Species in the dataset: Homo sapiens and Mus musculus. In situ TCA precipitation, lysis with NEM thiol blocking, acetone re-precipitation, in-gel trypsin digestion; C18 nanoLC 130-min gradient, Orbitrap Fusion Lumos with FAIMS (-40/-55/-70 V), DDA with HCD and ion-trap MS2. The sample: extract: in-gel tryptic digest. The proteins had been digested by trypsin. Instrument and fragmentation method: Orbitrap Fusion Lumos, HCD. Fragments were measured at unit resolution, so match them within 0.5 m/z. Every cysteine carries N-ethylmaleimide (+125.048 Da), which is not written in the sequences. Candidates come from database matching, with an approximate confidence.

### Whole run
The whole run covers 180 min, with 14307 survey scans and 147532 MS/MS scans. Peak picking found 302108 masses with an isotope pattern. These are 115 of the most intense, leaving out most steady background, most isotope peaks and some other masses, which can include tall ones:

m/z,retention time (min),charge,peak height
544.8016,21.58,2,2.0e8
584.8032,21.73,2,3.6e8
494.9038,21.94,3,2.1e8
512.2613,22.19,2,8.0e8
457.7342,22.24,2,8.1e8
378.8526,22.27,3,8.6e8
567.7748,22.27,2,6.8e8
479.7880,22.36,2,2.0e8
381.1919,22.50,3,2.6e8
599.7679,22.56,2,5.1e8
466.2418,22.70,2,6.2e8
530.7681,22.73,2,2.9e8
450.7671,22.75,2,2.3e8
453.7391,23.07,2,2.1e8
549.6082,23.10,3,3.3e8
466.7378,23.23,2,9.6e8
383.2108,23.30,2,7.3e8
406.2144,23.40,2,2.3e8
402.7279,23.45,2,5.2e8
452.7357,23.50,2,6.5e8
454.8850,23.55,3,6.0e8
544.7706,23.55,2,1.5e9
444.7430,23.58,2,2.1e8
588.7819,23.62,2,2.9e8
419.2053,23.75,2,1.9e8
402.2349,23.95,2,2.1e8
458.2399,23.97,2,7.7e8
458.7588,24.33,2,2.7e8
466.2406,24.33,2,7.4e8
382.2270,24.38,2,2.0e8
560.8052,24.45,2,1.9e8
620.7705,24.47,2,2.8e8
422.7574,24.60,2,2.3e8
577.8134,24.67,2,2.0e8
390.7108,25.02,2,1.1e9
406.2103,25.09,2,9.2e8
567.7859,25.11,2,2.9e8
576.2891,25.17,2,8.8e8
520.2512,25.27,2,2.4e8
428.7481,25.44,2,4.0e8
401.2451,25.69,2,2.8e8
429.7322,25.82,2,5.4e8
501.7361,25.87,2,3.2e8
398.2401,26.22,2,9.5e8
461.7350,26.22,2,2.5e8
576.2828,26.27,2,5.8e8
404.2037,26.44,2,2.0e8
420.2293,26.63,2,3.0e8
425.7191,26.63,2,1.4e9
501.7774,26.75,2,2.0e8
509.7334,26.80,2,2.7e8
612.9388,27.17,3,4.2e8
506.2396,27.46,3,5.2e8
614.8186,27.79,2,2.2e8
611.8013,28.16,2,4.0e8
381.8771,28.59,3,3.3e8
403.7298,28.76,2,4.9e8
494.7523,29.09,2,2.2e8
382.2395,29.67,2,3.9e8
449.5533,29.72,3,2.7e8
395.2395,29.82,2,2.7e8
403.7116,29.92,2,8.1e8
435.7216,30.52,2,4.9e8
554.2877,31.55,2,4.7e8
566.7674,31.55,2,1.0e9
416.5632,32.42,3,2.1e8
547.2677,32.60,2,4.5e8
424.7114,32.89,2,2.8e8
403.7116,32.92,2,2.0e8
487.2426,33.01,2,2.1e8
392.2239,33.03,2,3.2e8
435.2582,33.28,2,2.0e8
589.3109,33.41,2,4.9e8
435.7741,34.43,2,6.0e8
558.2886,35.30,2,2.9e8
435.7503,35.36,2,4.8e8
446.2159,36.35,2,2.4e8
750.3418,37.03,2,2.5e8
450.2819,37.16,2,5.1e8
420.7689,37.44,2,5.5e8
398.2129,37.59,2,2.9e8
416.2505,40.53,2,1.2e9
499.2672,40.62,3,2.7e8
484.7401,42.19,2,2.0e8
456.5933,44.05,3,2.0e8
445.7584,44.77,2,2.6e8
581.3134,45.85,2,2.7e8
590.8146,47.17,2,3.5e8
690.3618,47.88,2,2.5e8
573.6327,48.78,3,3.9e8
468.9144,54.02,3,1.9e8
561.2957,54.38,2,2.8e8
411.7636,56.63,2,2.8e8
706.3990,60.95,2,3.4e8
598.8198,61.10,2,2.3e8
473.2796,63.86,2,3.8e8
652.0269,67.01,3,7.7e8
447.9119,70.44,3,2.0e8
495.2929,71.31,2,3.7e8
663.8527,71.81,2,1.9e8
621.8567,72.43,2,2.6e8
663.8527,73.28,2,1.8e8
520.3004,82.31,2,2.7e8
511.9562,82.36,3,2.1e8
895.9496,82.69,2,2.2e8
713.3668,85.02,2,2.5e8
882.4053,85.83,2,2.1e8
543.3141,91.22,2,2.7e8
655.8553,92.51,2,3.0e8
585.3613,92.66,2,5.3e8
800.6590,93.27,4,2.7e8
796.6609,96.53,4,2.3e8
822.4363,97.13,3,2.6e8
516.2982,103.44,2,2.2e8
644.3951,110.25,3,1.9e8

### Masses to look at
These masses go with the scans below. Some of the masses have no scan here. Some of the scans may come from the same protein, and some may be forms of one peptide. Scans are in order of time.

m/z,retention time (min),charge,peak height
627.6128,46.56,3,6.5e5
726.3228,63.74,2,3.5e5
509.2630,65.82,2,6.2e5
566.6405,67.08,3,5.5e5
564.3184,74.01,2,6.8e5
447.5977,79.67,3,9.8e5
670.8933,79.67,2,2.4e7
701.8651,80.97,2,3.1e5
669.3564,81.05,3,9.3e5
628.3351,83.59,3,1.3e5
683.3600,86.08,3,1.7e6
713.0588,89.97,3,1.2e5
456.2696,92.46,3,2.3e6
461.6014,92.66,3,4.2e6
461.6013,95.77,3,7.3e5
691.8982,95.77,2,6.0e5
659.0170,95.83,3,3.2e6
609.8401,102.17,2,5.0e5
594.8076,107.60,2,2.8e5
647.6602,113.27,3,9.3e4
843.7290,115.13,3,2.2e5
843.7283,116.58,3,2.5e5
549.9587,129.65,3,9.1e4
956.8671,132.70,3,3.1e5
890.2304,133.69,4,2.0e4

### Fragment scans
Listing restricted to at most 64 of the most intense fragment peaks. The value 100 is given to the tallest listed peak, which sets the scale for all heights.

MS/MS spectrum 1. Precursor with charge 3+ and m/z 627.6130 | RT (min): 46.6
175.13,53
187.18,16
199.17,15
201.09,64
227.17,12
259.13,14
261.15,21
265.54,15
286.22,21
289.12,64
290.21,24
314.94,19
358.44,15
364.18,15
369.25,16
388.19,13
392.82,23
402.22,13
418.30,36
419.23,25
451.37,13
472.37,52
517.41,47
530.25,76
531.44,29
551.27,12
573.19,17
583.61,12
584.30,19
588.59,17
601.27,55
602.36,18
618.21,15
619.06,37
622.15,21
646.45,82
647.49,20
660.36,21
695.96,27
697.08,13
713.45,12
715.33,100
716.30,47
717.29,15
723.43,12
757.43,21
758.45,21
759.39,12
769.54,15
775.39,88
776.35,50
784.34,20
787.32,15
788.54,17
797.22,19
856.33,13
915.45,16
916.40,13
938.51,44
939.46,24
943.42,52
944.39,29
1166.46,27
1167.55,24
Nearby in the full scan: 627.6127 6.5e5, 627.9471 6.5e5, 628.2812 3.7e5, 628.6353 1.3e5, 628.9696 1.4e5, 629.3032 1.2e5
Explained peaks:
* 175.13 = y1 +R
* 290.21 = y2 +D
* 418.30 = y3 +K
* 517.41 = y4 +V
* 646.45 = y5 +E
* 775.39 = y6 +E
* 388.19 = y6++
* 938.51 = y7 +Y
* 1166.46 = y8 +C
* 797.22 = y12++
* 289.12 = b2 +HE[Cation:Na]
* 402.22 = b3 +L
* 530.25 = b4 +Q
* 601.27 = b5 +A
* 715.33 = b6 +N
* 358.44 = b6++
* 943.42 = b7 +C
* 472.37 = b7++
* 618.21 = b9++ +YE
* 757.43 = y6-H2O
* 723.43 = b11-H2O++
* 261.15 = a2
* 531.44 = b4 iso1
* 602.36 = b5 iso1
* 647.49 = y5 iso1
* 716.30 = b6 iso1
* 776.35 = y6 iso1
* 939.46 = y7 iso1
* 944.39 = b7 iso1
* 1167.55 = y8 iso1
Possible sequences:
#1 HELQANCYEEVKDR, carrying a sodium ion in place of a proton (+21.982 Da) at an undetermined site 90%

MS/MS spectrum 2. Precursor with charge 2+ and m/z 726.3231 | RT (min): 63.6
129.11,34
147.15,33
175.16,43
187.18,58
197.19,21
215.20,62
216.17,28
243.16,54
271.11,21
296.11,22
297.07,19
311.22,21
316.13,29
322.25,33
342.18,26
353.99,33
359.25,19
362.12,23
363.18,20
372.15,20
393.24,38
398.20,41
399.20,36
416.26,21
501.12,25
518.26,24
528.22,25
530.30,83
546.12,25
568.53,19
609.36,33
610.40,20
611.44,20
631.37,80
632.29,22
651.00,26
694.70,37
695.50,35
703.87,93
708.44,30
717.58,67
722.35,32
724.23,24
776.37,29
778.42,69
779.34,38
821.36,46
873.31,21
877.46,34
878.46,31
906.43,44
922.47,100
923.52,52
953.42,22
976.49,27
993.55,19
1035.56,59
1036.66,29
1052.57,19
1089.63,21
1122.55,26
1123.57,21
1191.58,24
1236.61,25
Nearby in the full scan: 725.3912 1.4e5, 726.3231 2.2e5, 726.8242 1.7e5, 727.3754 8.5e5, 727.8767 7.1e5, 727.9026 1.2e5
Explained peaks:
* 175.16 = y1 +R
* 322.25 = y2 +F
* 393.24 = y3 +A
* 530.30 = y4 +H
* 631.37 = y5 +T
* 778.42 = y6 +F
* 906.43 = y7 +Q
* 1035.56 = y8 +E
* 316.13 = b2 +CS
* 546.12 = b4 +TE
* 821.36 = b6 +QF
* 922.47 = b7 +T
* 528.22 = b4-H2O
* 518.26 = a4 or y8++
* 717.58 = parent-H2O++
* 632.29 = y5 iso1
* 779.34 = y6 iso1
* 923.52 = b7 iso1
* 1036.66 = y8 iso1
Possible sequences:
#1 CSTEQFTHAFR 99%

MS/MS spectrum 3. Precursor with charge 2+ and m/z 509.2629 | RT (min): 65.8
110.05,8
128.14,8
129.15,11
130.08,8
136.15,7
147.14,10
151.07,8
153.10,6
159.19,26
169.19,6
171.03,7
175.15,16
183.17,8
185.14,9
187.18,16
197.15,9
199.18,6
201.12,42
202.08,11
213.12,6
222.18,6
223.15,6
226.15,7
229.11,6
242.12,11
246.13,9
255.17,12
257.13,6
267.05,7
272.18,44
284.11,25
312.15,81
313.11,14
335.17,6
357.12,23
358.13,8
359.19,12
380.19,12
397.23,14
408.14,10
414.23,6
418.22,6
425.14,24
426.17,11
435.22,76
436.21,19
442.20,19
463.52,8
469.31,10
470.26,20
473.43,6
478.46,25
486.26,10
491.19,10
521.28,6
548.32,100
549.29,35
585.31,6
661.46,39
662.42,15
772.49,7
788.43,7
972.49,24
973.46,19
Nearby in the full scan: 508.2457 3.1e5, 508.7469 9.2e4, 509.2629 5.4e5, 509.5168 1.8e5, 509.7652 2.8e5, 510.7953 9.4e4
Explained peaks:
* 175.15 = y1 +R
* 272.18 = y2 +P
* 435.22 = y3 +Y
* 548.32 = y4 +I
* 661.46 = y5 +I
* 357.12 = b2 +CQ
* 470.26 = b3 +I
* 255.17 = y2-NH3
* 418.22 = y3-NH3
* 772.49 = y6-NH3
* 201.12 = a1
* 442.20 = a3
* 136.15 = imm(Y)
* 358.13 = b2 iso1
* 436.21 = y3 iso1
* 549.29 = y4 iso1
* 662.42 = y5 iso1
Possible sequences:
#1 CQIIYPR 95%

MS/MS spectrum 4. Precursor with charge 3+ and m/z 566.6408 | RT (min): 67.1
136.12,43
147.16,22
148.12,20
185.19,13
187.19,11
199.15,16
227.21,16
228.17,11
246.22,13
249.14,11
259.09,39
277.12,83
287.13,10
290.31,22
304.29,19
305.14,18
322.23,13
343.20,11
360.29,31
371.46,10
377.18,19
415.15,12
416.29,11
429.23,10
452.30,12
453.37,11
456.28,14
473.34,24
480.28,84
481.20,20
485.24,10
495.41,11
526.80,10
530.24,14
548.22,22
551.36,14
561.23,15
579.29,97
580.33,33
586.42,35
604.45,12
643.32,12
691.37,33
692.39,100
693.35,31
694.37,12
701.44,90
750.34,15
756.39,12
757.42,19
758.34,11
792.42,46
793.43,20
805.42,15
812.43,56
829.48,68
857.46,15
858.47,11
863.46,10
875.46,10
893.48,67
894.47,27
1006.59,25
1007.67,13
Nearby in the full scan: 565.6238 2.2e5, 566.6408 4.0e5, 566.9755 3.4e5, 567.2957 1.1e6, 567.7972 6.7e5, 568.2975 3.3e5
Explained peaks:
* 147.16 = y1 +K
* 377.18 = y3 +TE
* 604.45 = y5 +NI
* 691.37 = y6 +S
* 792.42 = y7 +T
* 893.48 = y8 +T
* 1006.59 = y9 +L
* 480.28 = b4
* 579.29 = b5 +V
* 290.31 = b5++
* 692.39 = b6 +I
* 805.42 = b7 +L
* 249.14 = b2-H2O
* 551.36 = a5 or y10-H2O++
* 481.20 = b4 iso1
* 580.33 = b5 iso1
* 693.35 = b6 iso1
* 793.43 = y7 iso1
* 894.47 = y8 iso1
Possible sequences:
#1 [Acetyl]-HSNVVILTTSNITEK 75%

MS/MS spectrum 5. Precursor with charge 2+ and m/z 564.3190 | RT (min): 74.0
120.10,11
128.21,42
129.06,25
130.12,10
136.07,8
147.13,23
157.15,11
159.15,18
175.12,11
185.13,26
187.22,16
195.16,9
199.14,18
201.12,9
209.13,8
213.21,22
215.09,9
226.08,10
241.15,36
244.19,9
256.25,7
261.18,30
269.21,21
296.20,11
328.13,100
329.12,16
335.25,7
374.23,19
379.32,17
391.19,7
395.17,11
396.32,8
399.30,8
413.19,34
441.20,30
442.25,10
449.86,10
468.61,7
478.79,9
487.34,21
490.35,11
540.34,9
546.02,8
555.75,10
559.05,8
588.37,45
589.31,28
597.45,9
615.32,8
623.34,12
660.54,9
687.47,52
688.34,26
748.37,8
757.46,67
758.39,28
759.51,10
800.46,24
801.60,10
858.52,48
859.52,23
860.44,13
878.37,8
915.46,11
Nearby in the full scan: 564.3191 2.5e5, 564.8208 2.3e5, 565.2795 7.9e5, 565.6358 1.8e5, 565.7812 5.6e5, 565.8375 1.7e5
Explained peaks:
* 147.13 = y1 +K
* 261.18 = y2 +N
* 374.23 = y3 +I
* 487.34 = y4 +L
* 588.37 = y5 +T
* 687.47 = y6 +V
* 800.46 = y7 +I
* 915.46 = y8 +D
* 213.21 = b2 +[Delta:H(2)C(2)]-EG
* 328.13 = b3 +D
* 441.20 = b4 +I
* 540.34 = b5 +V
* 244.19 = y2-NH3
* 335.25 = y6-H2O++
* 195.16 = b2-H2O
* 623.34 = b6-H2O
* 128.21 = a1
* 185.13 = a2
* 413.19 = a4
* 442.25 = b4 iso1
* 688.34 = y6 iso1
* 801.60 = y7 iso1
Possible sequences:
#1 [Delta:H(2)C(2)]-EGDIVTLINK 90%

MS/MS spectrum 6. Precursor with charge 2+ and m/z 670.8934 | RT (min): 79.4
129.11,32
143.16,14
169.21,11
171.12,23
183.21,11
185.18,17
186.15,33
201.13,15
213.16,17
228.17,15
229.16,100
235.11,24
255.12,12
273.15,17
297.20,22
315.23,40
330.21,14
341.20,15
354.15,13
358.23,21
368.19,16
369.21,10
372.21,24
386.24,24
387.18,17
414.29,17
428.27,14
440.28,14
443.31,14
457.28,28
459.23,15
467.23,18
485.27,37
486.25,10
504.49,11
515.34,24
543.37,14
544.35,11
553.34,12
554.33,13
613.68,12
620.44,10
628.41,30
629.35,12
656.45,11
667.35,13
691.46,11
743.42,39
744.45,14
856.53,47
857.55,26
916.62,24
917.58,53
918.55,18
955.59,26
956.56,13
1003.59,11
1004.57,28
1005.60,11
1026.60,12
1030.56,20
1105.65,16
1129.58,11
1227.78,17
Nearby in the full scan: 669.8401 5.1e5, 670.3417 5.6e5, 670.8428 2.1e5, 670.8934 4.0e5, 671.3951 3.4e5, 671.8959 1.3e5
Explained peaks:
* 229.16 = y2 +PL
* 414.29 = y4 +GK
* 543.37 = y5 +E
* 656.45 = y6 +L
* 743.42 = y7 +S
* 372.21 = y7++
* 856.53 = y8 +I
* 955.59 = y9 +V
* 1026.60 = y10 +A
* 1227.78 = y13 +GGS
* 171.12 = b2 +LG
* 228.17 = b3 +G
* 315.23 = b4 +S
* 386.24 = b5 +A
* 485.27 = b6 +V
* 297.20 = b4-H2O
* 368.19 = b5-H2O
* 467.23 = b6-H2O
* 667.35 = b8-H2O
* 143.16 = a2
* 358.23 = a5
* 457.28 = a6
* 486.25 = b6 iso1
* 744.45 = y7 iso1
* 857.55 = y8 iso1
* 956.56 = y9 iso1
Possible sequences:
#1 LGGSAVISLEGKPL 99%

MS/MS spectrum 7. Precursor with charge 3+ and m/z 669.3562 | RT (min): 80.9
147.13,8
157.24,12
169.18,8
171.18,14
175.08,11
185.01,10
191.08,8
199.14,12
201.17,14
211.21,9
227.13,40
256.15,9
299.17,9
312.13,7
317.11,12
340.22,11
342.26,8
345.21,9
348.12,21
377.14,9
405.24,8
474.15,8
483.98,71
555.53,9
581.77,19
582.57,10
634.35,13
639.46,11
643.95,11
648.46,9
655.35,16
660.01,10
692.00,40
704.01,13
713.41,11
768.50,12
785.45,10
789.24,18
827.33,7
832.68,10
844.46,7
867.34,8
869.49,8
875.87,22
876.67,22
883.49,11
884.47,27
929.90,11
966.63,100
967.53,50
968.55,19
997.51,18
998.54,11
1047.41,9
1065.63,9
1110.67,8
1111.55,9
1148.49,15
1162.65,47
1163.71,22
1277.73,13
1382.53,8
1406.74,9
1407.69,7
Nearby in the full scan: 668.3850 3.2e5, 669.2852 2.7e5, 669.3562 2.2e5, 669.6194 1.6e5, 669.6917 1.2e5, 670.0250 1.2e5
Explained peaks:
* 175.08 = y1 +R
* 405.24 = y3 +TE
* 655.35 = y5 +HL
* 768.50 = y6 +L
* 869.49 = y7 +T
* 966.63 = y8 +P
* 483.98 = y8++
* 1065.63 = y9 +V
* 1162.65 = y10 +P
* 581.77 = y10++
* 1277.73 = y11 +D
* 639.46 = y11++
* 1406.74 = y12 +E
* 704.01 = y12++
* 789.24 = y14++ +GI
* 832.68 = y15++ +S
* 555.53 = y15+++
* 875.87 = y16++ +S
* 256.15 = b3 +AAI
* 844.46 = b9
* 157.24 = y1-H2O
* 967.53 = y8 iso1
* 1163.71 = y10 iso1
* 1407.69 = y12 iso1
Possible sequences:
#1 AAISSGIEDPVPTLHLTER 99%

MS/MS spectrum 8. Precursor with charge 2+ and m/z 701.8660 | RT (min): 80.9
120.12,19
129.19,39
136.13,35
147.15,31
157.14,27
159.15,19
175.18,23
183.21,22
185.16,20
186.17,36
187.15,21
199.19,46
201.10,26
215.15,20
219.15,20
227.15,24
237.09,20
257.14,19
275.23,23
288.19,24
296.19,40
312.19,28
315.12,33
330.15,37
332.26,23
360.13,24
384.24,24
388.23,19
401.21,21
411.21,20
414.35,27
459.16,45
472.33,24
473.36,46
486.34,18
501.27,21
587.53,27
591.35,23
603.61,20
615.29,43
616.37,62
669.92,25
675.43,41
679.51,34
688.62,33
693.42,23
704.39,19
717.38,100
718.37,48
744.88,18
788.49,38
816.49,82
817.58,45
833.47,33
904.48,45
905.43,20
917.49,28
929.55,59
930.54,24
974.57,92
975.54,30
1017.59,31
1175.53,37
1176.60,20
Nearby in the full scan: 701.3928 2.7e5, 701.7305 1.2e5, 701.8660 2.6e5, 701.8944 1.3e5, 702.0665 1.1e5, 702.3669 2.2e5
Explained peaks:
* 147.15 = y1 +K
* 275.23 = y2 +K
* 388.23 = y3 +L
* 675.43 = y6 +TDA
* 788.49 = y7 +I
* 917.49 = y8 +E
* 974.57 = y9 +G
* 330.15 = b2 +CT
* 486.34 = b4 +VG
* 615.29 = b5 +E
* 129.19 = y1-H2O
* 257.14 = y2-H2O
* 312.19 = b2-H2O
* 411.21 = b3-H2O
* 201.10 = a1
* 401.21 = a3
* 459.16 = y8++ or y4
* 975.54 = y9 iso1
Possible sequences:
#1 CTVGEITDALKK 99%

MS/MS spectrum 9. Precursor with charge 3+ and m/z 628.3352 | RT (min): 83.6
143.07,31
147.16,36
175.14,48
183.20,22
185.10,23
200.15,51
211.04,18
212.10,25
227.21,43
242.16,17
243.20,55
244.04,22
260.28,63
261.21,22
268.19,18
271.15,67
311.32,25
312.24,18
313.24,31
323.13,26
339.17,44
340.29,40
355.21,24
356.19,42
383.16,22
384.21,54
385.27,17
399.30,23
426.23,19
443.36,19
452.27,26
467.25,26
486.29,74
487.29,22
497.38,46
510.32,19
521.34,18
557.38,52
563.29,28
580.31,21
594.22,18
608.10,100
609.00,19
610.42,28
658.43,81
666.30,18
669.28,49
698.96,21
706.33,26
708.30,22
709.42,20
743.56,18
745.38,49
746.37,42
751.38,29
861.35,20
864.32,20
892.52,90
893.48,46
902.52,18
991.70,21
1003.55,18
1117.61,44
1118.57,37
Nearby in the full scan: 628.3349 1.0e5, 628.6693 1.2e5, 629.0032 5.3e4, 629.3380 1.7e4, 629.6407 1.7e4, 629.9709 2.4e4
Explained peaks:
* 147.16 = y1 +K
* 260.28 = y2 +I
* 486.29 = y4 +PE
* 557.38 = y5 +A
* 658.43 = y6 +T
* 745.38 = y7 +S
* 892.52 = y8 +F
* 1117.61 = y10 +PQ
* 608.10 = y11++ +P
* 143.07 = b2 +AA
* 200.15 = b3 +G
* 271.15 = b4 +A
* 384.21 = b5 +L
* 497.38 = b6 +L
* 669.28 = b8 +N[Deamidated]G
* 991.70 = b11 +PPQ
* 242.16 = y2-H2O
* 1003.55 = y9-NH3
* 385.27 = b5 iso1
* 487.29 = y4 iso1
* 893.48 = y8 iso1
* 1118.57 = y10 iso1
Possible sequences:
#1 AAGALLN[Deamidated]GPPQFSTAPEIK 98%

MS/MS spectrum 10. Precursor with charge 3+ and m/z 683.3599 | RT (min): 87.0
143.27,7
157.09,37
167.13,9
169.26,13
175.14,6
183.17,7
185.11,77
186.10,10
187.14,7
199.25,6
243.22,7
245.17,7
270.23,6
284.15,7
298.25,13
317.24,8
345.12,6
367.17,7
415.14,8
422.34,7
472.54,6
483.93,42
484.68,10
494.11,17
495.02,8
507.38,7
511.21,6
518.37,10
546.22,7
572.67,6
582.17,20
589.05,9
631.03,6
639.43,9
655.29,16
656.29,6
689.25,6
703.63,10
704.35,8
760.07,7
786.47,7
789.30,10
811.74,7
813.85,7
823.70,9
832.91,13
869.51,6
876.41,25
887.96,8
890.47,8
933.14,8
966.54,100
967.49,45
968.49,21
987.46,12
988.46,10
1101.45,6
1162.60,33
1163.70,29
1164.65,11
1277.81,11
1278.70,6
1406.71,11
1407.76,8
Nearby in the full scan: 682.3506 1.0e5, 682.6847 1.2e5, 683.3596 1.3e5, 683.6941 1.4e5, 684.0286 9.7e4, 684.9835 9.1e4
Compared with scan 7, this peptide measures about 42.01 Da heavier. Shared peaks include scan 7's y8, y10, y10++, y11, y11++, y12, y14++ and y15++. Moved by the same mass: that scan's b3 to 298.25.
Explained peaks:
* 175.14 = y1 +R
* 518.37 = y4 +LTE
* 655.29 = y5 +H
* 869.51 = y7 +TL
* 966.54 = y8 +P
* 1162.60 = y10 +PV
* 582.17 = y10++
* 1277.81 = y11 +D
* 639.43 = y11++
* 1406.71 = y12 +E
* 789.30 = y14++ +GI
* 832.91 = y15++ +S
* 876.41 = y16++ +S
* 185.11 = b2 +[Acetyl]-AA
* 298.25 = b3 +I
* 823.70 = y15-H2O++
* 167.13 = b2-H2O
* 367.17 = b4-H2O
* 511.21 = b6-H2O
* 270.23 = a3
* 157.09 = a2 or y1-H2O
* 656.29 = y5 iso1
* 967.49 = y8 iso1
* 1163.70 = y10 iso1
* 1278.70 = y11 iso1
* 1407.76 = y12 iso1
Possible sequences:
#1 [Acetyl]-AAISSGIEDPVPTLHLTER 80%

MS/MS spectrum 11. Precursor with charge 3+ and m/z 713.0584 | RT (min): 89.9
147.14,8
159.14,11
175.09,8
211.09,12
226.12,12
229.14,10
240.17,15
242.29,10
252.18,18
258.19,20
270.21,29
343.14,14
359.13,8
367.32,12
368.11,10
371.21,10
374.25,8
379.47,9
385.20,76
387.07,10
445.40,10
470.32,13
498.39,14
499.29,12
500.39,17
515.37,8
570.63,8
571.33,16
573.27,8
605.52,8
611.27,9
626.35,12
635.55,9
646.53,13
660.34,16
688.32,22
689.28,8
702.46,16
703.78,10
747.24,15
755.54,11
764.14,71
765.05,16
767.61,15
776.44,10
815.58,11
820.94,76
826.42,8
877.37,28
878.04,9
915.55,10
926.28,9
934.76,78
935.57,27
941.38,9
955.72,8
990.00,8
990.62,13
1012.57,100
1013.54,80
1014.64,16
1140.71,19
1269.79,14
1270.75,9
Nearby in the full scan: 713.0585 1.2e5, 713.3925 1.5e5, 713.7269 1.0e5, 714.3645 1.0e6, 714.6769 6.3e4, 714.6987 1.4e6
Explained peaks:
* 175.09 = y1 +R
* 374.25 = y3 +QA
* 688.32 = y6 +SNI
* 915.55 = y8 +QV
* 1012.57 = y9 +P
* 1140.71 = y10 +K
* 1269.79 = y11 +E
* 635.55 = y11++
* 764.14 = y14++ +SGI
* 820.94 = y15++ +L
* 877.37 = y16++ +I
* 934.76 = y17++ +D
* 270.21 = b2 +[Acetyl]-VQ
* 385.20 = b3 +D
* 498.39 = b4 +I
* 755.54 = b7 +LSG
* 826.42 = b15++
* 229.14 = y2-NH3
* 252.18 = b2-H2O
* 242.29 = a2
* 470.32 = y4-NH3 or a4
* 689.28 = y6 iso1
* 1013.54 = y9 iso1
* 1270.75 = y11 iso1
Possible sequences:
#1 [Acetyl]-VQDILSGIEKPQVSNIQAR 85%

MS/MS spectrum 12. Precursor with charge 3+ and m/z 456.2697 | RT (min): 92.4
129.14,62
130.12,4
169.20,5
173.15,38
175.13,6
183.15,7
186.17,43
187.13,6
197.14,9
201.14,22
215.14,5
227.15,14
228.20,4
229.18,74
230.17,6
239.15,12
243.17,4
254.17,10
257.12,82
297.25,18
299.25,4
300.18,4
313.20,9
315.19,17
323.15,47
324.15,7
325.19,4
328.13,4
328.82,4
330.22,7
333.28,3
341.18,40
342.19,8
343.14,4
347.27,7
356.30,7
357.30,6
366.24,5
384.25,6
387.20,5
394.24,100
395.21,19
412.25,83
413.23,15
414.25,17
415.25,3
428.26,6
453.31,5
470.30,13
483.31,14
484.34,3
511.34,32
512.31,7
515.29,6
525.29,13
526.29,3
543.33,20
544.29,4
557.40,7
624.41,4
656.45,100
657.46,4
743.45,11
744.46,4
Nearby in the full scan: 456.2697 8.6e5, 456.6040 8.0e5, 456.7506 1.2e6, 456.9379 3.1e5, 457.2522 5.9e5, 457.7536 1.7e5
Compared with scan 6, the neutral mass is about 26.02 Da heavier. Recurring here: that scan's y2, y4, y5, y6 and y7. Moved by the same mass: that scan's b2 to 197.14, b3 to 254.17, b4 to 341.18, b5 to 412.25, b6 to 511.34.
Explained peaks:
* 229.18 = y2 +PL
* 414.25 = y4 +GK
* 543.33 = y5 +E
* 656.45 = y6 +L
* 743.45 = y7 +S
* 557.40 = y11++
* 197.14 = b2 +[Delta:H(2)C(2)]-LG
* 254.17 = b3 +G
* 341.18 = b4 +S
* 412.25 = b5 +A
* 511.34 = b6 +V
* 624.41 = b7 +I
* 356.30 = b8++ +S
* 525.29 = y5-H2O
* 323.15 = b4-H2O
* 394.24 = b5-H2O
* 169.20 = a2
* 483.31 = a6
* 395.21 = b5-H2O iso1
* 413.23 = b5 iso1
* 415.25 = y4 iso1
* 512.31 = b6 iso1
* 544.29 = y5 iso1
* 657.46 = y6 iso1
* 744.46 = y7 iso1
Possible sequences:
#1 [Delta:H(2)C(2)]-LGGSAVISLEGKPL 90%

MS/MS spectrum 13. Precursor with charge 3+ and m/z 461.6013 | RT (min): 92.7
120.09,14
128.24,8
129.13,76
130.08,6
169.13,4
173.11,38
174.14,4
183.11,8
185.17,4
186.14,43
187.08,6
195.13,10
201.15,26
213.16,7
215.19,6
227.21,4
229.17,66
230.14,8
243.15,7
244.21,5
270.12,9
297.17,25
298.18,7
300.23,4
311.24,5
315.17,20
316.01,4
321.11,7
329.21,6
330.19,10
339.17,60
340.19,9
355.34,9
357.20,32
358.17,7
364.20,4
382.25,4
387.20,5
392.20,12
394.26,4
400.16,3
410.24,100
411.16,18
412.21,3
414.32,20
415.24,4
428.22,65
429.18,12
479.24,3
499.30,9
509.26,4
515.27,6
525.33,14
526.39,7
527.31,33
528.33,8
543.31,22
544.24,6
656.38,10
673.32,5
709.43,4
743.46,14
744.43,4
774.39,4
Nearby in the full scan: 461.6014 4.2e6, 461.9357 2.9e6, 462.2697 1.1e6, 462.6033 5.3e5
Compared with scan 6, this peptide measures about 42.01 Da heavier. Recurring here: that scan's y2, y4, y5, y6 and y7. Moved by the same mass: that scan's b2 to 213.16, b3 to 270.12, b5 to 428.22, b6 to 527.31.
Explained peaks:
* 229.17 = y2 +PL
* 414.32 = y4 +GK
* 543.31 = y5 +E
* 656.38 = y6 +L
* 743.46 = y7 +S
* 213.16 = b2 +[Acetyl]-LG
* 270.12 = b3 +G
* 428.22 = b5 +SA
* 527.31 = b6 +V
* 525.33 = y5-H2O
* 195.13 = b2-H2O
* 410.24 = b5-H2O
* 509.26 = b6-H2O
* 709.43 = b8-H2O
* 355.34 = b8-H2O++
* 185.17 = a2
* 499.30 = a6
* 339.17 = b4-H2O or y3-H2O
* 357.20 = b4 or y3
* 411.16 = b5-H2O iso1
* 415.24 = y4 iso1
* 429.18 = b5 iso1
* 528.33 = b6 iso1
* 544.24 = y5 iso1
* 744.43 = y7 iso1
Possible sequences:
#1 [Acetyl]-LGGSAVISLEGKPL 85%

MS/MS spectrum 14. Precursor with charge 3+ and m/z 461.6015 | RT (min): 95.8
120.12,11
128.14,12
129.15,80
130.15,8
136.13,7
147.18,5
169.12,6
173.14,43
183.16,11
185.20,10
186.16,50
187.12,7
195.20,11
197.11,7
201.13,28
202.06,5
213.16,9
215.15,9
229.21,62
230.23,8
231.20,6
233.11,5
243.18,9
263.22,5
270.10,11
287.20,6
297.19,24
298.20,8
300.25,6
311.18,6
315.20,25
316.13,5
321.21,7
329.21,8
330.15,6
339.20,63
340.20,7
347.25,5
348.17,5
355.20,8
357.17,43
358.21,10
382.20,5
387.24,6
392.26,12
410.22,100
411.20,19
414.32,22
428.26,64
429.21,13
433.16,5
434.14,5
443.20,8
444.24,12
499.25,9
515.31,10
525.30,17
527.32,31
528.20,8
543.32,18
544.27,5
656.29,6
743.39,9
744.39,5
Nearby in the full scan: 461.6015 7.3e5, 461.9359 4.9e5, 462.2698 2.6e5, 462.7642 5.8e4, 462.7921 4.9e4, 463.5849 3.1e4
The same precursor as scan 13, but 3 min later. The peaks in common include that scan's b2, b3, b5, b6, y2, y4, y5 and y7.
Explained peaks:
* 229.21 = y2 +PL
* 414.32 = y4 +GK
* 543.32 = y5 +E
* 743.39 = y7 +SL
* 213.16 = b2 +[Acetyl]-LG
* 270.10 = b3 +G
* 357.17 = b4 +S
* 428.26 = b5 +A
* 527.32 = b6 +V
* 525.30 = y5-H2O
* 195.20 = b2-H2O
* 410.22 = b5-H2O
* 355.20 = b8-H2O++
* 128.14 = a1
* 185.20 = a2
* 339.20 = b4-H2O or y3-H2O
* 358.21 = b4 iso1
* 411.20 = b5-H2O iso1
* 429.21 = b5 iso1
* 528.20 = b6 iso1
* 544.27 = y5 iso1
* 744.39 = y7 iso1
Possible sequences:
#1 [Acetyl]-LGGSAVISLEGKPL 85%

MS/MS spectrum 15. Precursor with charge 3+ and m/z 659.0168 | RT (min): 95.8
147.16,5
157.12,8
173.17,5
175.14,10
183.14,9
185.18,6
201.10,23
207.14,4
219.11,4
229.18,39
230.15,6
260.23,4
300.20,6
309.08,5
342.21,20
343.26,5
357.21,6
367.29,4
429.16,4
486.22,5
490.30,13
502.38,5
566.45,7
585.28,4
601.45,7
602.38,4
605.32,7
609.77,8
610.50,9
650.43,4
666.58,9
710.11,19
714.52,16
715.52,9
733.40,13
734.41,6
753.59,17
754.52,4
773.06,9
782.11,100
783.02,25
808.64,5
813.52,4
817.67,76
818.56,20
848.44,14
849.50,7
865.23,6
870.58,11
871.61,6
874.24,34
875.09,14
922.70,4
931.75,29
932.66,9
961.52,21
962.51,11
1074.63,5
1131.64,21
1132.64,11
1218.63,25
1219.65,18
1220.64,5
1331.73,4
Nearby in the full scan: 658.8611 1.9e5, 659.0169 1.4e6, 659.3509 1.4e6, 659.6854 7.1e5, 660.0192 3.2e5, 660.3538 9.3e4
Explained peaks:
* 175.14 = y1 +R
* 490.30 = y4 +LSD
* 605.32 = y5 +D
* 733.40 = y6 +K
* 367.29 = y6++
* 848.44 = y7 +D
* 961.52 = y8 +L
* 1074.63 = y9 +I
* 1131.64 = y10 +G
* 566.45 = y10++
* 1218.63 = y11 +S
* 609.77 = y11++
* 1331.73 = y12 +L
* 666.58 = y12++
* 710.11 = y13++ +S
* 753.59 = y14++ +S
* 782.11 = y15++ +G
* 817.67 = y16++ +A
* 874.24 = y17++ +L
* 931.75 = y18++ +D
* 229.18 = b2 +ID
* 342.21 = b3 +L
* 157.12 = y1-H2O
* 773.06 = y15-H2O++
* 808.64 = y16-H2O++
* 201.10 = a2
* 849.50 = y7 iso1
* 962.51 = y8 iso1
* 1132.64 = y10 iso1
* 1219.65 = y11 iso1
Possible sequences:
#1 IDLAGSSLSGILDKDLSDR 99%

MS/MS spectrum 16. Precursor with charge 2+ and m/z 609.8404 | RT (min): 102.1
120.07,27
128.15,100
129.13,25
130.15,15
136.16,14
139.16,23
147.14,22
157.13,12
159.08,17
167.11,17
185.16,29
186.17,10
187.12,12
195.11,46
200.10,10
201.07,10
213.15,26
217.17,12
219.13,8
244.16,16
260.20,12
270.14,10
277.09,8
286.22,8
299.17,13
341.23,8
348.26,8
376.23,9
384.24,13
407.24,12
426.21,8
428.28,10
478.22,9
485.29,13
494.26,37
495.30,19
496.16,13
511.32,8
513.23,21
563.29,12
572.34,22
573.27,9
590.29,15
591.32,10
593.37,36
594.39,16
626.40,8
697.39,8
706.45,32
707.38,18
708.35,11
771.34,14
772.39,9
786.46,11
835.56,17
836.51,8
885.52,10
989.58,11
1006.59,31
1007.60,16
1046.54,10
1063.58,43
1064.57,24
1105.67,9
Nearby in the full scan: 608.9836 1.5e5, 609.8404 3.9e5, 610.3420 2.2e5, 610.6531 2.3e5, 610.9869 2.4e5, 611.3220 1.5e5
Explained peaks:
* 147.14 = y1 +K
* 260.20 = y2 +L
* 407.24 = y3 +F
* 494.26 = y4 +S
* 593.37 = y5 +V
* 706.45 = y6 +I
* 835.56 = y7 +E
* 1006.59 = y9 +GN
* 1063.58 = y10 +G
* 213.15 = b2 +[Acetyl]-LG
* 270.14 = b3 +G
* 384.24 = b4 +N
* 513.23 = b5 +E
* 626.40 = b6 +I
* 989.58 = y9-NH3
* 1046.54 = y10-NH3
* 195.11 = b2-H2O
* 128.15 = a1
* 185.16 = a2
* 697.39 = a7
* 120.07 = imm(F)
* 594.39 = y5 iso1
* 836.51 = y7 iso1
* 1007.60 = y9 iso1
* 1064.57 = y10 iso1
Possible sequences:
#1 [Acetyl]-LGGNEIVSFLK 75%

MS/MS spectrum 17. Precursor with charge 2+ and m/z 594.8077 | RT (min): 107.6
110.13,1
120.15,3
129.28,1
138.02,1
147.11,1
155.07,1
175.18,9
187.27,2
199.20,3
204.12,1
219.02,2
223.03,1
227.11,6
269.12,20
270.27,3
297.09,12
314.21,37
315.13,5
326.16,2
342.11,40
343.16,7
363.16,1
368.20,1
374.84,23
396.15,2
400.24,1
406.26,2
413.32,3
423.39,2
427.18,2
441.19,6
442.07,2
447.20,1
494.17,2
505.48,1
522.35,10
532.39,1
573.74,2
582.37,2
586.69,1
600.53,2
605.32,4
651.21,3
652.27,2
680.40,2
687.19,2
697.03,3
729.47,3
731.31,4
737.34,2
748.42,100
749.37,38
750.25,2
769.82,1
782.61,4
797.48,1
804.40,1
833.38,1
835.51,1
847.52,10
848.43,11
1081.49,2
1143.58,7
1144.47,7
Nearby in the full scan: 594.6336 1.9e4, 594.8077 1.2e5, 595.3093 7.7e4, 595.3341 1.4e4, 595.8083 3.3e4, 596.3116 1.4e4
Explained peaks:
* 175.18 = y1 +R
* 522.35 = y4 +VTF
* 326.16 = y5++ +E
* 748.42 = y6 +P
* 374.84 = y6++
* 847.52 = y7 +V
* 342.11 = b2 +CL
* 441.19 = b3 +V
* 731.31 = y6-NH3
* 314.21 = a2
* 413.32 = a3
* 120.15 = imm(F)
* 442.07 = b3 iso1
* 749.37 = y6 iso1
Possible sequences:
#1 CLVPEVTFR 99%

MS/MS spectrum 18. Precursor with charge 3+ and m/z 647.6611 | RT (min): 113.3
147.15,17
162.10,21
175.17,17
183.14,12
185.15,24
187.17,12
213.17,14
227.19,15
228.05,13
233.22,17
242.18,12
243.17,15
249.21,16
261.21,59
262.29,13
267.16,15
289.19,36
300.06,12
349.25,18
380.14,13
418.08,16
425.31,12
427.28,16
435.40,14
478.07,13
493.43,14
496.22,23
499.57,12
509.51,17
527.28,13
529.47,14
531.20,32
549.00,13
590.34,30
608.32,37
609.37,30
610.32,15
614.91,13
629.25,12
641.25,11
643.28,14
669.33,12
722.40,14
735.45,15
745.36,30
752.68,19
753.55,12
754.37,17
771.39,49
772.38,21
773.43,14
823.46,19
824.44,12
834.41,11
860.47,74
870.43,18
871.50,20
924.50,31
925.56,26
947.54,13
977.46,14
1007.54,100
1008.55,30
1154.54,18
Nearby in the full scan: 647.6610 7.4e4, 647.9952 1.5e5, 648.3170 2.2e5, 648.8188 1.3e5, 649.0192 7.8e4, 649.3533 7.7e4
Explained peaks:
* 147.15 = y1 +K
* 349.25 = y3 +SD
* 175.17 = y3++
* 496.22 = y4 +F
* 609.37 = y5 +L
* 722.40 = y6 +L
* 823.46 = y7 +T
* 924.50 = y8 +T
* 267.16 = b2 +[Acetyl]-SH
* 380.14 = b3 +L
* 493.43 = b4 +L
* 608.32 = b5 +D
* 771.39 = b6 +Y
* 870.43 = b7 +V
* 509.51 = b8++ +M[Oxidation]
* 590.34 = b5-H2O
* 772.38 = b6 iso1
* 824.44 = y7 iso1
Possible sequences:
#1 [Acetyl]-SHLLDYVM[Oxidation]TTLLFSDK 90%

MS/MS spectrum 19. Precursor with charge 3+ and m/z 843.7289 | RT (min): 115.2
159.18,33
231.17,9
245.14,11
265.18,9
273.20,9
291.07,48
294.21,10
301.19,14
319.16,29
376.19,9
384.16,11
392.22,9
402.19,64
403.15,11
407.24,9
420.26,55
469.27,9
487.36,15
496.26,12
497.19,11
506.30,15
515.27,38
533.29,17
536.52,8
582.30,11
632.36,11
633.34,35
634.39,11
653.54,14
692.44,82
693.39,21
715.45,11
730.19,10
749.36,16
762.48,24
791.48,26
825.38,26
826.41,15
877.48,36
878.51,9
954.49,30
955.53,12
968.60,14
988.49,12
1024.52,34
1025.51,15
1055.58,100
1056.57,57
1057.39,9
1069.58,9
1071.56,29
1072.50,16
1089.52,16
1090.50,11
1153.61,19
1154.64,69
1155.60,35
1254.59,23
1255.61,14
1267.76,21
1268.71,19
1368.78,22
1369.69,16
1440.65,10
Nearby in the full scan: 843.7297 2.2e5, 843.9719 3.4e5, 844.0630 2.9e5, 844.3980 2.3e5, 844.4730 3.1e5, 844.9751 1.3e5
Explained peaks:
* 633.34 = y5
* 762.48 = y6 +E
* 877.48 = y7 +D
* 1024.52 = y8 +F
* 1153.61 = y9 +E
* 1254.59 = y10 +T
* 1440.65 = y11 +W
* 294.21 = b2 +[Acetyl]-HN
* 407.24 = b3 +I
* 506.30 = b4 +V
* 825.38 = b7 +FGD
* 988.49 = b8 +Y
* 1089.52 = b9 +T
* 692.44 = b6-H2O
* 159.18 = imm(W)
* 634.39 = y5 iso1
* 826.41 = b7 iso1
* 878.51 = y7 iso1
* 1025.51 = y8 iso1
* 1090.50 = b9 iso1
* 1255.61 = y10 iso1
Possible sequences:
#1 [Acetyl]-HNIVFGDYTWTEFDEPFLTR 75%

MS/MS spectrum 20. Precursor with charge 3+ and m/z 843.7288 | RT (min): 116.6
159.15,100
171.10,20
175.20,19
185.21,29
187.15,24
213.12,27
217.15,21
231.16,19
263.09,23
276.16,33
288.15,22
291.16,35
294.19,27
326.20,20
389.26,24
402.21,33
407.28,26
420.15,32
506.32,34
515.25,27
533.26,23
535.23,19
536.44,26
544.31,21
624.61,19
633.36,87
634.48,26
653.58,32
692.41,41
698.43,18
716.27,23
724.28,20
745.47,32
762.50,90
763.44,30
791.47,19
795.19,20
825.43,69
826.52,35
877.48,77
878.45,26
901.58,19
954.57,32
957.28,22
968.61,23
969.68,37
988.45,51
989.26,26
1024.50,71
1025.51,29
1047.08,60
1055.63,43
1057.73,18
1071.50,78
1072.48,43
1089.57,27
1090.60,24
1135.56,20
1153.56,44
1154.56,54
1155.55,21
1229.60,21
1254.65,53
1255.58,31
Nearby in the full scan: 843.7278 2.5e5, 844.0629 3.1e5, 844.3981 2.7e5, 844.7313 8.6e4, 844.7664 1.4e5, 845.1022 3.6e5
Explained peaks:
* 175.20 = y1 +R
* 276.16 = y2 +T
* 389.26 = y3 +L
* 536.44 = y4 +F
* 633.36 = y5 +P
* 762.50 = y6 +E
* 877.48 = y7 +D
* 1024.50 = y8 +F
* 1153.56 = y9 +E
* 1254.65 = y10 +T
* 294.19 = b2 +[Acetyl]-HN
* 407.28 = b3 +I
* 506.32 = b4 +V
* 825.43 = b7 +FGD
* 988.45 = b8 +Y
* 1089.57 = b9 +T
* 1135.56 = y9-H2O
* 901.58 = y14-H2O++
* 692.41 = b6-H2O
* 159.15 = imm(W)
* 634.48 = y5 iso1
* 763.44 = y6 iso1
* 826.52 = b7 iso1
* 878.45 = y7 iso1
* 989.26 = b8 iso1
* 1025.51 = y8 iso1
* 1255.58 = y10 iso1
Possible sequences:
#1 [Acetyl]-HNIVFGDYTWTEFDEPFLTR 40%

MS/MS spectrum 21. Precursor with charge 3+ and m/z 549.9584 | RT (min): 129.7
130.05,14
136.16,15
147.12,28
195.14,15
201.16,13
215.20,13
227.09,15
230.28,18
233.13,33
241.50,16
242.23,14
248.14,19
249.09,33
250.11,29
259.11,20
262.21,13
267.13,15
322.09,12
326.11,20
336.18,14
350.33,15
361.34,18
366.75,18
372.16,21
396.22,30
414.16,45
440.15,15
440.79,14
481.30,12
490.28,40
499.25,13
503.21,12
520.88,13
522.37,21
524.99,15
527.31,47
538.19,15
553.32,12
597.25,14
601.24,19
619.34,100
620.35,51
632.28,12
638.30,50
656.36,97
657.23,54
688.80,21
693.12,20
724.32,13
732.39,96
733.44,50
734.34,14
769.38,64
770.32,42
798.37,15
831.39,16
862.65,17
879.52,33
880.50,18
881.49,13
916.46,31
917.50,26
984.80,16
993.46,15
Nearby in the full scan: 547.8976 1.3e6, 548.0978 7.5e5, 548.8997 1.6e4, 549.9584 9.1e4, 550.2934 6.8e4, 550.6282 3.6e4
Explained peaks:
* 147.12 = y1 +K
* 248.14 = y2 +T
* 361.34 = y3 +L
* 490.28 = y4 +E
* 619.34 = y5 +E
* 732.39 = y6 +L
* 366.75 = y6++
* 879.52 = y7 +F
* 440.15 = y7++
* 130.05 = b1 +[Acetyl]-S
* 267.13 = b2 +H
* 414.16 = b3 +F
* 527.31 = b4 +I
* 656.36 = b5 +E
* 769.38 = b6 +I
* 916.46 = b7 +F
* 249.09 = b2-H2O
* 396.22 = b3-H2O
* 638.30 = b5-H2O
* 499.25 = a4
* 620.35 = y5 iso1
* 657.23 = b5 iso1
* 733.44 = y6 iso1
* 880.50 = y7 iso1
Possible sequences:
#1 [Acetyl]-SHFIEIFLEELTK 85%

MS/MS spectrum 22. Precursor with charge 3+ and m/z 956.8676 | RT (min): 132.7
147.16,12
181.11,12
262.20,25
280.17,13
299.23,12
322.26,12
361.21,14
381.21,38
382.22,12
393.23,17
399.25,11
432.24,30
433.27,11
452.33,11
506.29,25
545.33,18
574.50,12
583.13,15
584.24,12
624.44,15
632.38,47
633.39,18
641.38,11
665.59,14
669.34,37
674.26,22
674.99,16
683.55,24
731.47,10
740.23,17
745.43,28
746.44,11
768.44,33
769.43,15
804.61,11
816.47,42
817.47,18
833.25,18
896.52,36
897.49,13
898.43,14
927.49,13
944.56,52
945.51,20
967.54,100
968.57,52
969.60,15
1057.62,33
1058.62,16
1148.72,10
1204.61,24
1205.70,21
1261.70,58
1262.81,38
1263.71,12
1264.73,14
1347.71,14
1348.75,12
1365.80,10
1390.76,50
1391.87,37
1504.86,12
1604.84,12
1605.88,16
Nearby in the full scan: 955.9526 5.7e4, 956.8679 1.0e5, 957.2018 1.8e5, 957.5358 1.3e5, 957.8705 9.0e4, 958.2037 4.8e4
Explained peaks:
* 147.16 = y1 +K
* 262.20 = y2 +D
* 361.21 = y3 +V
* 181.11 = y3++
* 432.24 = y4 +A
* 545.33 = y5 +L
* 632.38 = y6 +S
* 745.43 = y7 +L
* 816.47 = y8 +A
* 944.56 = y9 +Q
* 1057.62 = y10 +L
* 1204.61 = y11 +F
* 1261.70 = y12 +G
* 1390.76 = y13 +E
* 1604.84 = y15 +TI
* 322.26 = b3 +LAH
* 393.23 = b4 +A
* 506.29 = b5 +L
* 669.34 = b6 +Y
* 768.44 = b7 +V
* 896.52 = b8 +Q
* 967.54 = b9 +A
* 1264.73 = b12 +PTV
* 1365.80 = b13 +T
* 683.55 = b13++
* 740.23 = b14++ +I
* 804.61 = b15++ +E
* 833.25 = b16++ +G
* 927.49 = y9-NH3
* 1347.71 = b13-H2O
* 641.38 = a6
* 433.27 = y4 iso1
* 633.39 = y6 iso1
* 746.44 = y7 iso1
* 769.43 = b7 iso1
* 817.47 = y8 iso1
* 897.49 = b8 iso1
* 945.51 = y9 iso1
* 968.57 = b9 iso1
* 1058.62 = y10 iso1
* 1205.70 = y11 iso1
* 1262.81 = y12 iso1
* 1348.75 = b13-H2O iso1
* 1391.87 = y13 iso1
Possible sequences:
#1 LAHALYVQAPTVTIEGFLQALSLAVDK 99%

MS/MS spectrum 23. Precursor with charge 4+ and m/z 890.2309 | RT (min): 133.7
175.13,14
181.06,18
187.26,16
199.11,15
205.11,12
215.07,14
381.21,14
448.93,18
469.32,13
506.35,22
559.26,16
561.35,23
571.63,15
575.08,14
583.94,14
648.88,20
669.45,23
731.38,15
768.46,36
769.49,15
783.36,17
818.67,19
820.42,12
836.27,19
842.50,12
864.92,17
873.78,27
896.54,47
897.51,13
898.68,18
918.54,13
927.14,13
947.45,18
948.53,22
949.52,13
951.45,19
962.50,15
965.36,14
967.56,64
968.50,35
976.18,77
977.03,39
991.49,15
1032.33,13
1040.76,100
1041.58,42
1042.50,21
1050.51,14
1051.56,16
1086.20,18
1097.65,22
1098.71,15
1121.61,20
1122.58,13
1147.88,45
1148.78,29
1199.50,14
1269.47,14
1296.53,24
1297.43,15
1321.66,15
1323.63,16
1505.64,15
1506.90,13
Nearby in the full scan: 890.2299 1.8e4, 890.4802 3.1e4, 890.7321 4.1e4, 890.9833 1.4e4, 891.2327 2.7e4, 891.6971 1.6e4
Relative to scan 22, the neutral mass is about 689.31 Da heavier. Recurring here: scan 22's b5, b6, b7, b8 and b9. Moved by the same mass: that scan's y2 to 951.45 (y7 here), y3 to 1050.51 (y8 here), y4 to 1121.61 (y9 here), y6 to 1321.66 (y11 here).
Explained peaks:
* 175.13 = y1 +R
* 951.45 = y7
* 1050.51 = y8 +V
* 1121.61 = y9 +A
* 561.35 = y9++
* 1321.66 = y11 +SL
* 947.45 = y16++
* 976.18 = y17++ +G
* 1040.76 = y18++ +E
* 1147.88 = y20++ +TI
* 1296.53 = y23++ +PTV
* 506.35 = b5
* 669.45 = b6 +Y
* 768.46 = b7 +V
* 896.54 = b8 +Q
* 448.93 = b8++
* 967.56 = b9 +A
* 769.49 = b7 iso1
* 897.51 = b8 iso1
* 968.50 = b9 iso1
* 1122.58 = y9 iso1
Possible sequences:
#1 LAHALYVQAPTVTIEGFLQALSLAVDKQFEER 99%

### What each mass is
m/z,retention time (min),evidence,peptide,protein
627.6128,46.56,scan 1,"HELQANCYEEVKDR plus a sodium ion in place of a proton (+21.982 Da), site not determined",CFL1
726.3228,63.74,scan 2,CSTEQFTHAFR,ZNF598
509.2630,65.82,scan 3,CQIIYPR,TRIP13
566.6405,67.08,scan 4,[Acetyl]-HSNVVILTTSNITEK (uncertain),"TRIP13, if the peptide is right"
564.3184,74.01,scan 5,[Delta:H(2)C(2)]-EGDIVTLINK,SH3KBP1
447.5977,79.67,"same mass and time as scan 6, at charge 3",LGGSAVISLEGKPL,CFL1
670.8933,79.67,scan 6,LGGSAVISLEGKPL,CFL1
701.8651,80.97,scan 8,CTVGEITDALKK,MMUT
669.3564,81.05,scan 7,AAISSGIEDPVPTLHLTER,CNOT3
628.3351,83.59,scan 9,AAGALLN[Deamidated]GPPQFSTAPEIK,CNOT3
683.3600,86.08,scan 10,[Acetyl]-AAISSGIEDPVPTLHLTER (uncertain),"CNOT3, if the peptide is right"
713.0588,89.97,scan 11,[Acetyl]-VQDILSGIEKPQVSNIQAR,FNDC3B
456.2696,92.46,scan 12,[Delta:H(2)C(2)]-LGGSAVISLEGKPL,CFL1
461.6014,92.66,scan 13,[Acetyl]-LGGSAVISLEGKPL,CFL1
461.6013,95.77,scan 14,[Acetyl]-LGGSAVISLEGKPL,CFL1
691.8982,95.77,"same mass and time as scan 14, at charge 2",[Acetyl]-LGGSAVISLEGKPL,CFL1
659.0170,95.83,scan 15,IDLAGSSLSGILDKDLSDR,SH3KBP1
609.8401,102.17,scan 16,[Acetyl]-LGGNEIVSFLK (uncertain),"DPM1, if the peptide is right"
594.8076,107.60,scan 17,CLVPEVTFR,EDC3
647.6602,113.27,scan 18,[Acetyl]-SHLLDYVM[Oxidation]TTLLFSDK,TRIP13
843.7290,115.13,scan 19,[Acetyl]-HNIVFGDYTWTEFDEPFLTR (uncertain),"TRIP13, if the peptide is right"
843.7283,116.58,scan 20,[Acetyl]-HNIVFGDYTWTEFDEPFLTR (only a guess),"TRIP13, if the peptide is right"
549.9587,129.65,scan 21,[Acetyl]-SHFIEIFLEELTK,RRP1
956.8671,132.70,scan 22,LAHALYVQAPTVTIEGFLQALSLAVDK,TRIP13
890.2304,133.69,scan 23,LAHALYVQAPTVTIEGFLQALSLAVDKQFEER,TRIP13

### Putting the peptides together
- Scans 1, 6, 12, 13 and 14: 2 peptides of Cofilin-1 (CFL1, P23528, Homo sapiens). These scans cover residues 133-146 and 153-166 of its 166 residues.
- Scans 3, 18, 22 and 23: 4 peptides of Pachytene checkpoint protein 2 homolog (TRIP13, Q15645, Homo sapiens). These scans cover residues 147-162, 341-347 and 394-425 of its 432 residues. Scans 4, 19 and 20 may belong here too.
- Scans 5 and 15: 2 peptides of SH3 domain-containing kinase-binding protein 1 (SH3KBP1, Q96B97, Homo sapiens). These scans cover residues 290-299 and 439-457 of its 665 residues.
- Scans 7 and 9: 2 peptides of CCR4-NOT transcription complex subunit 3 (CNOT3, O75175, Homo sapiens). These scans cover residues 517-535 and 550-568 of its 753 residues. Scan 10 may belong here too.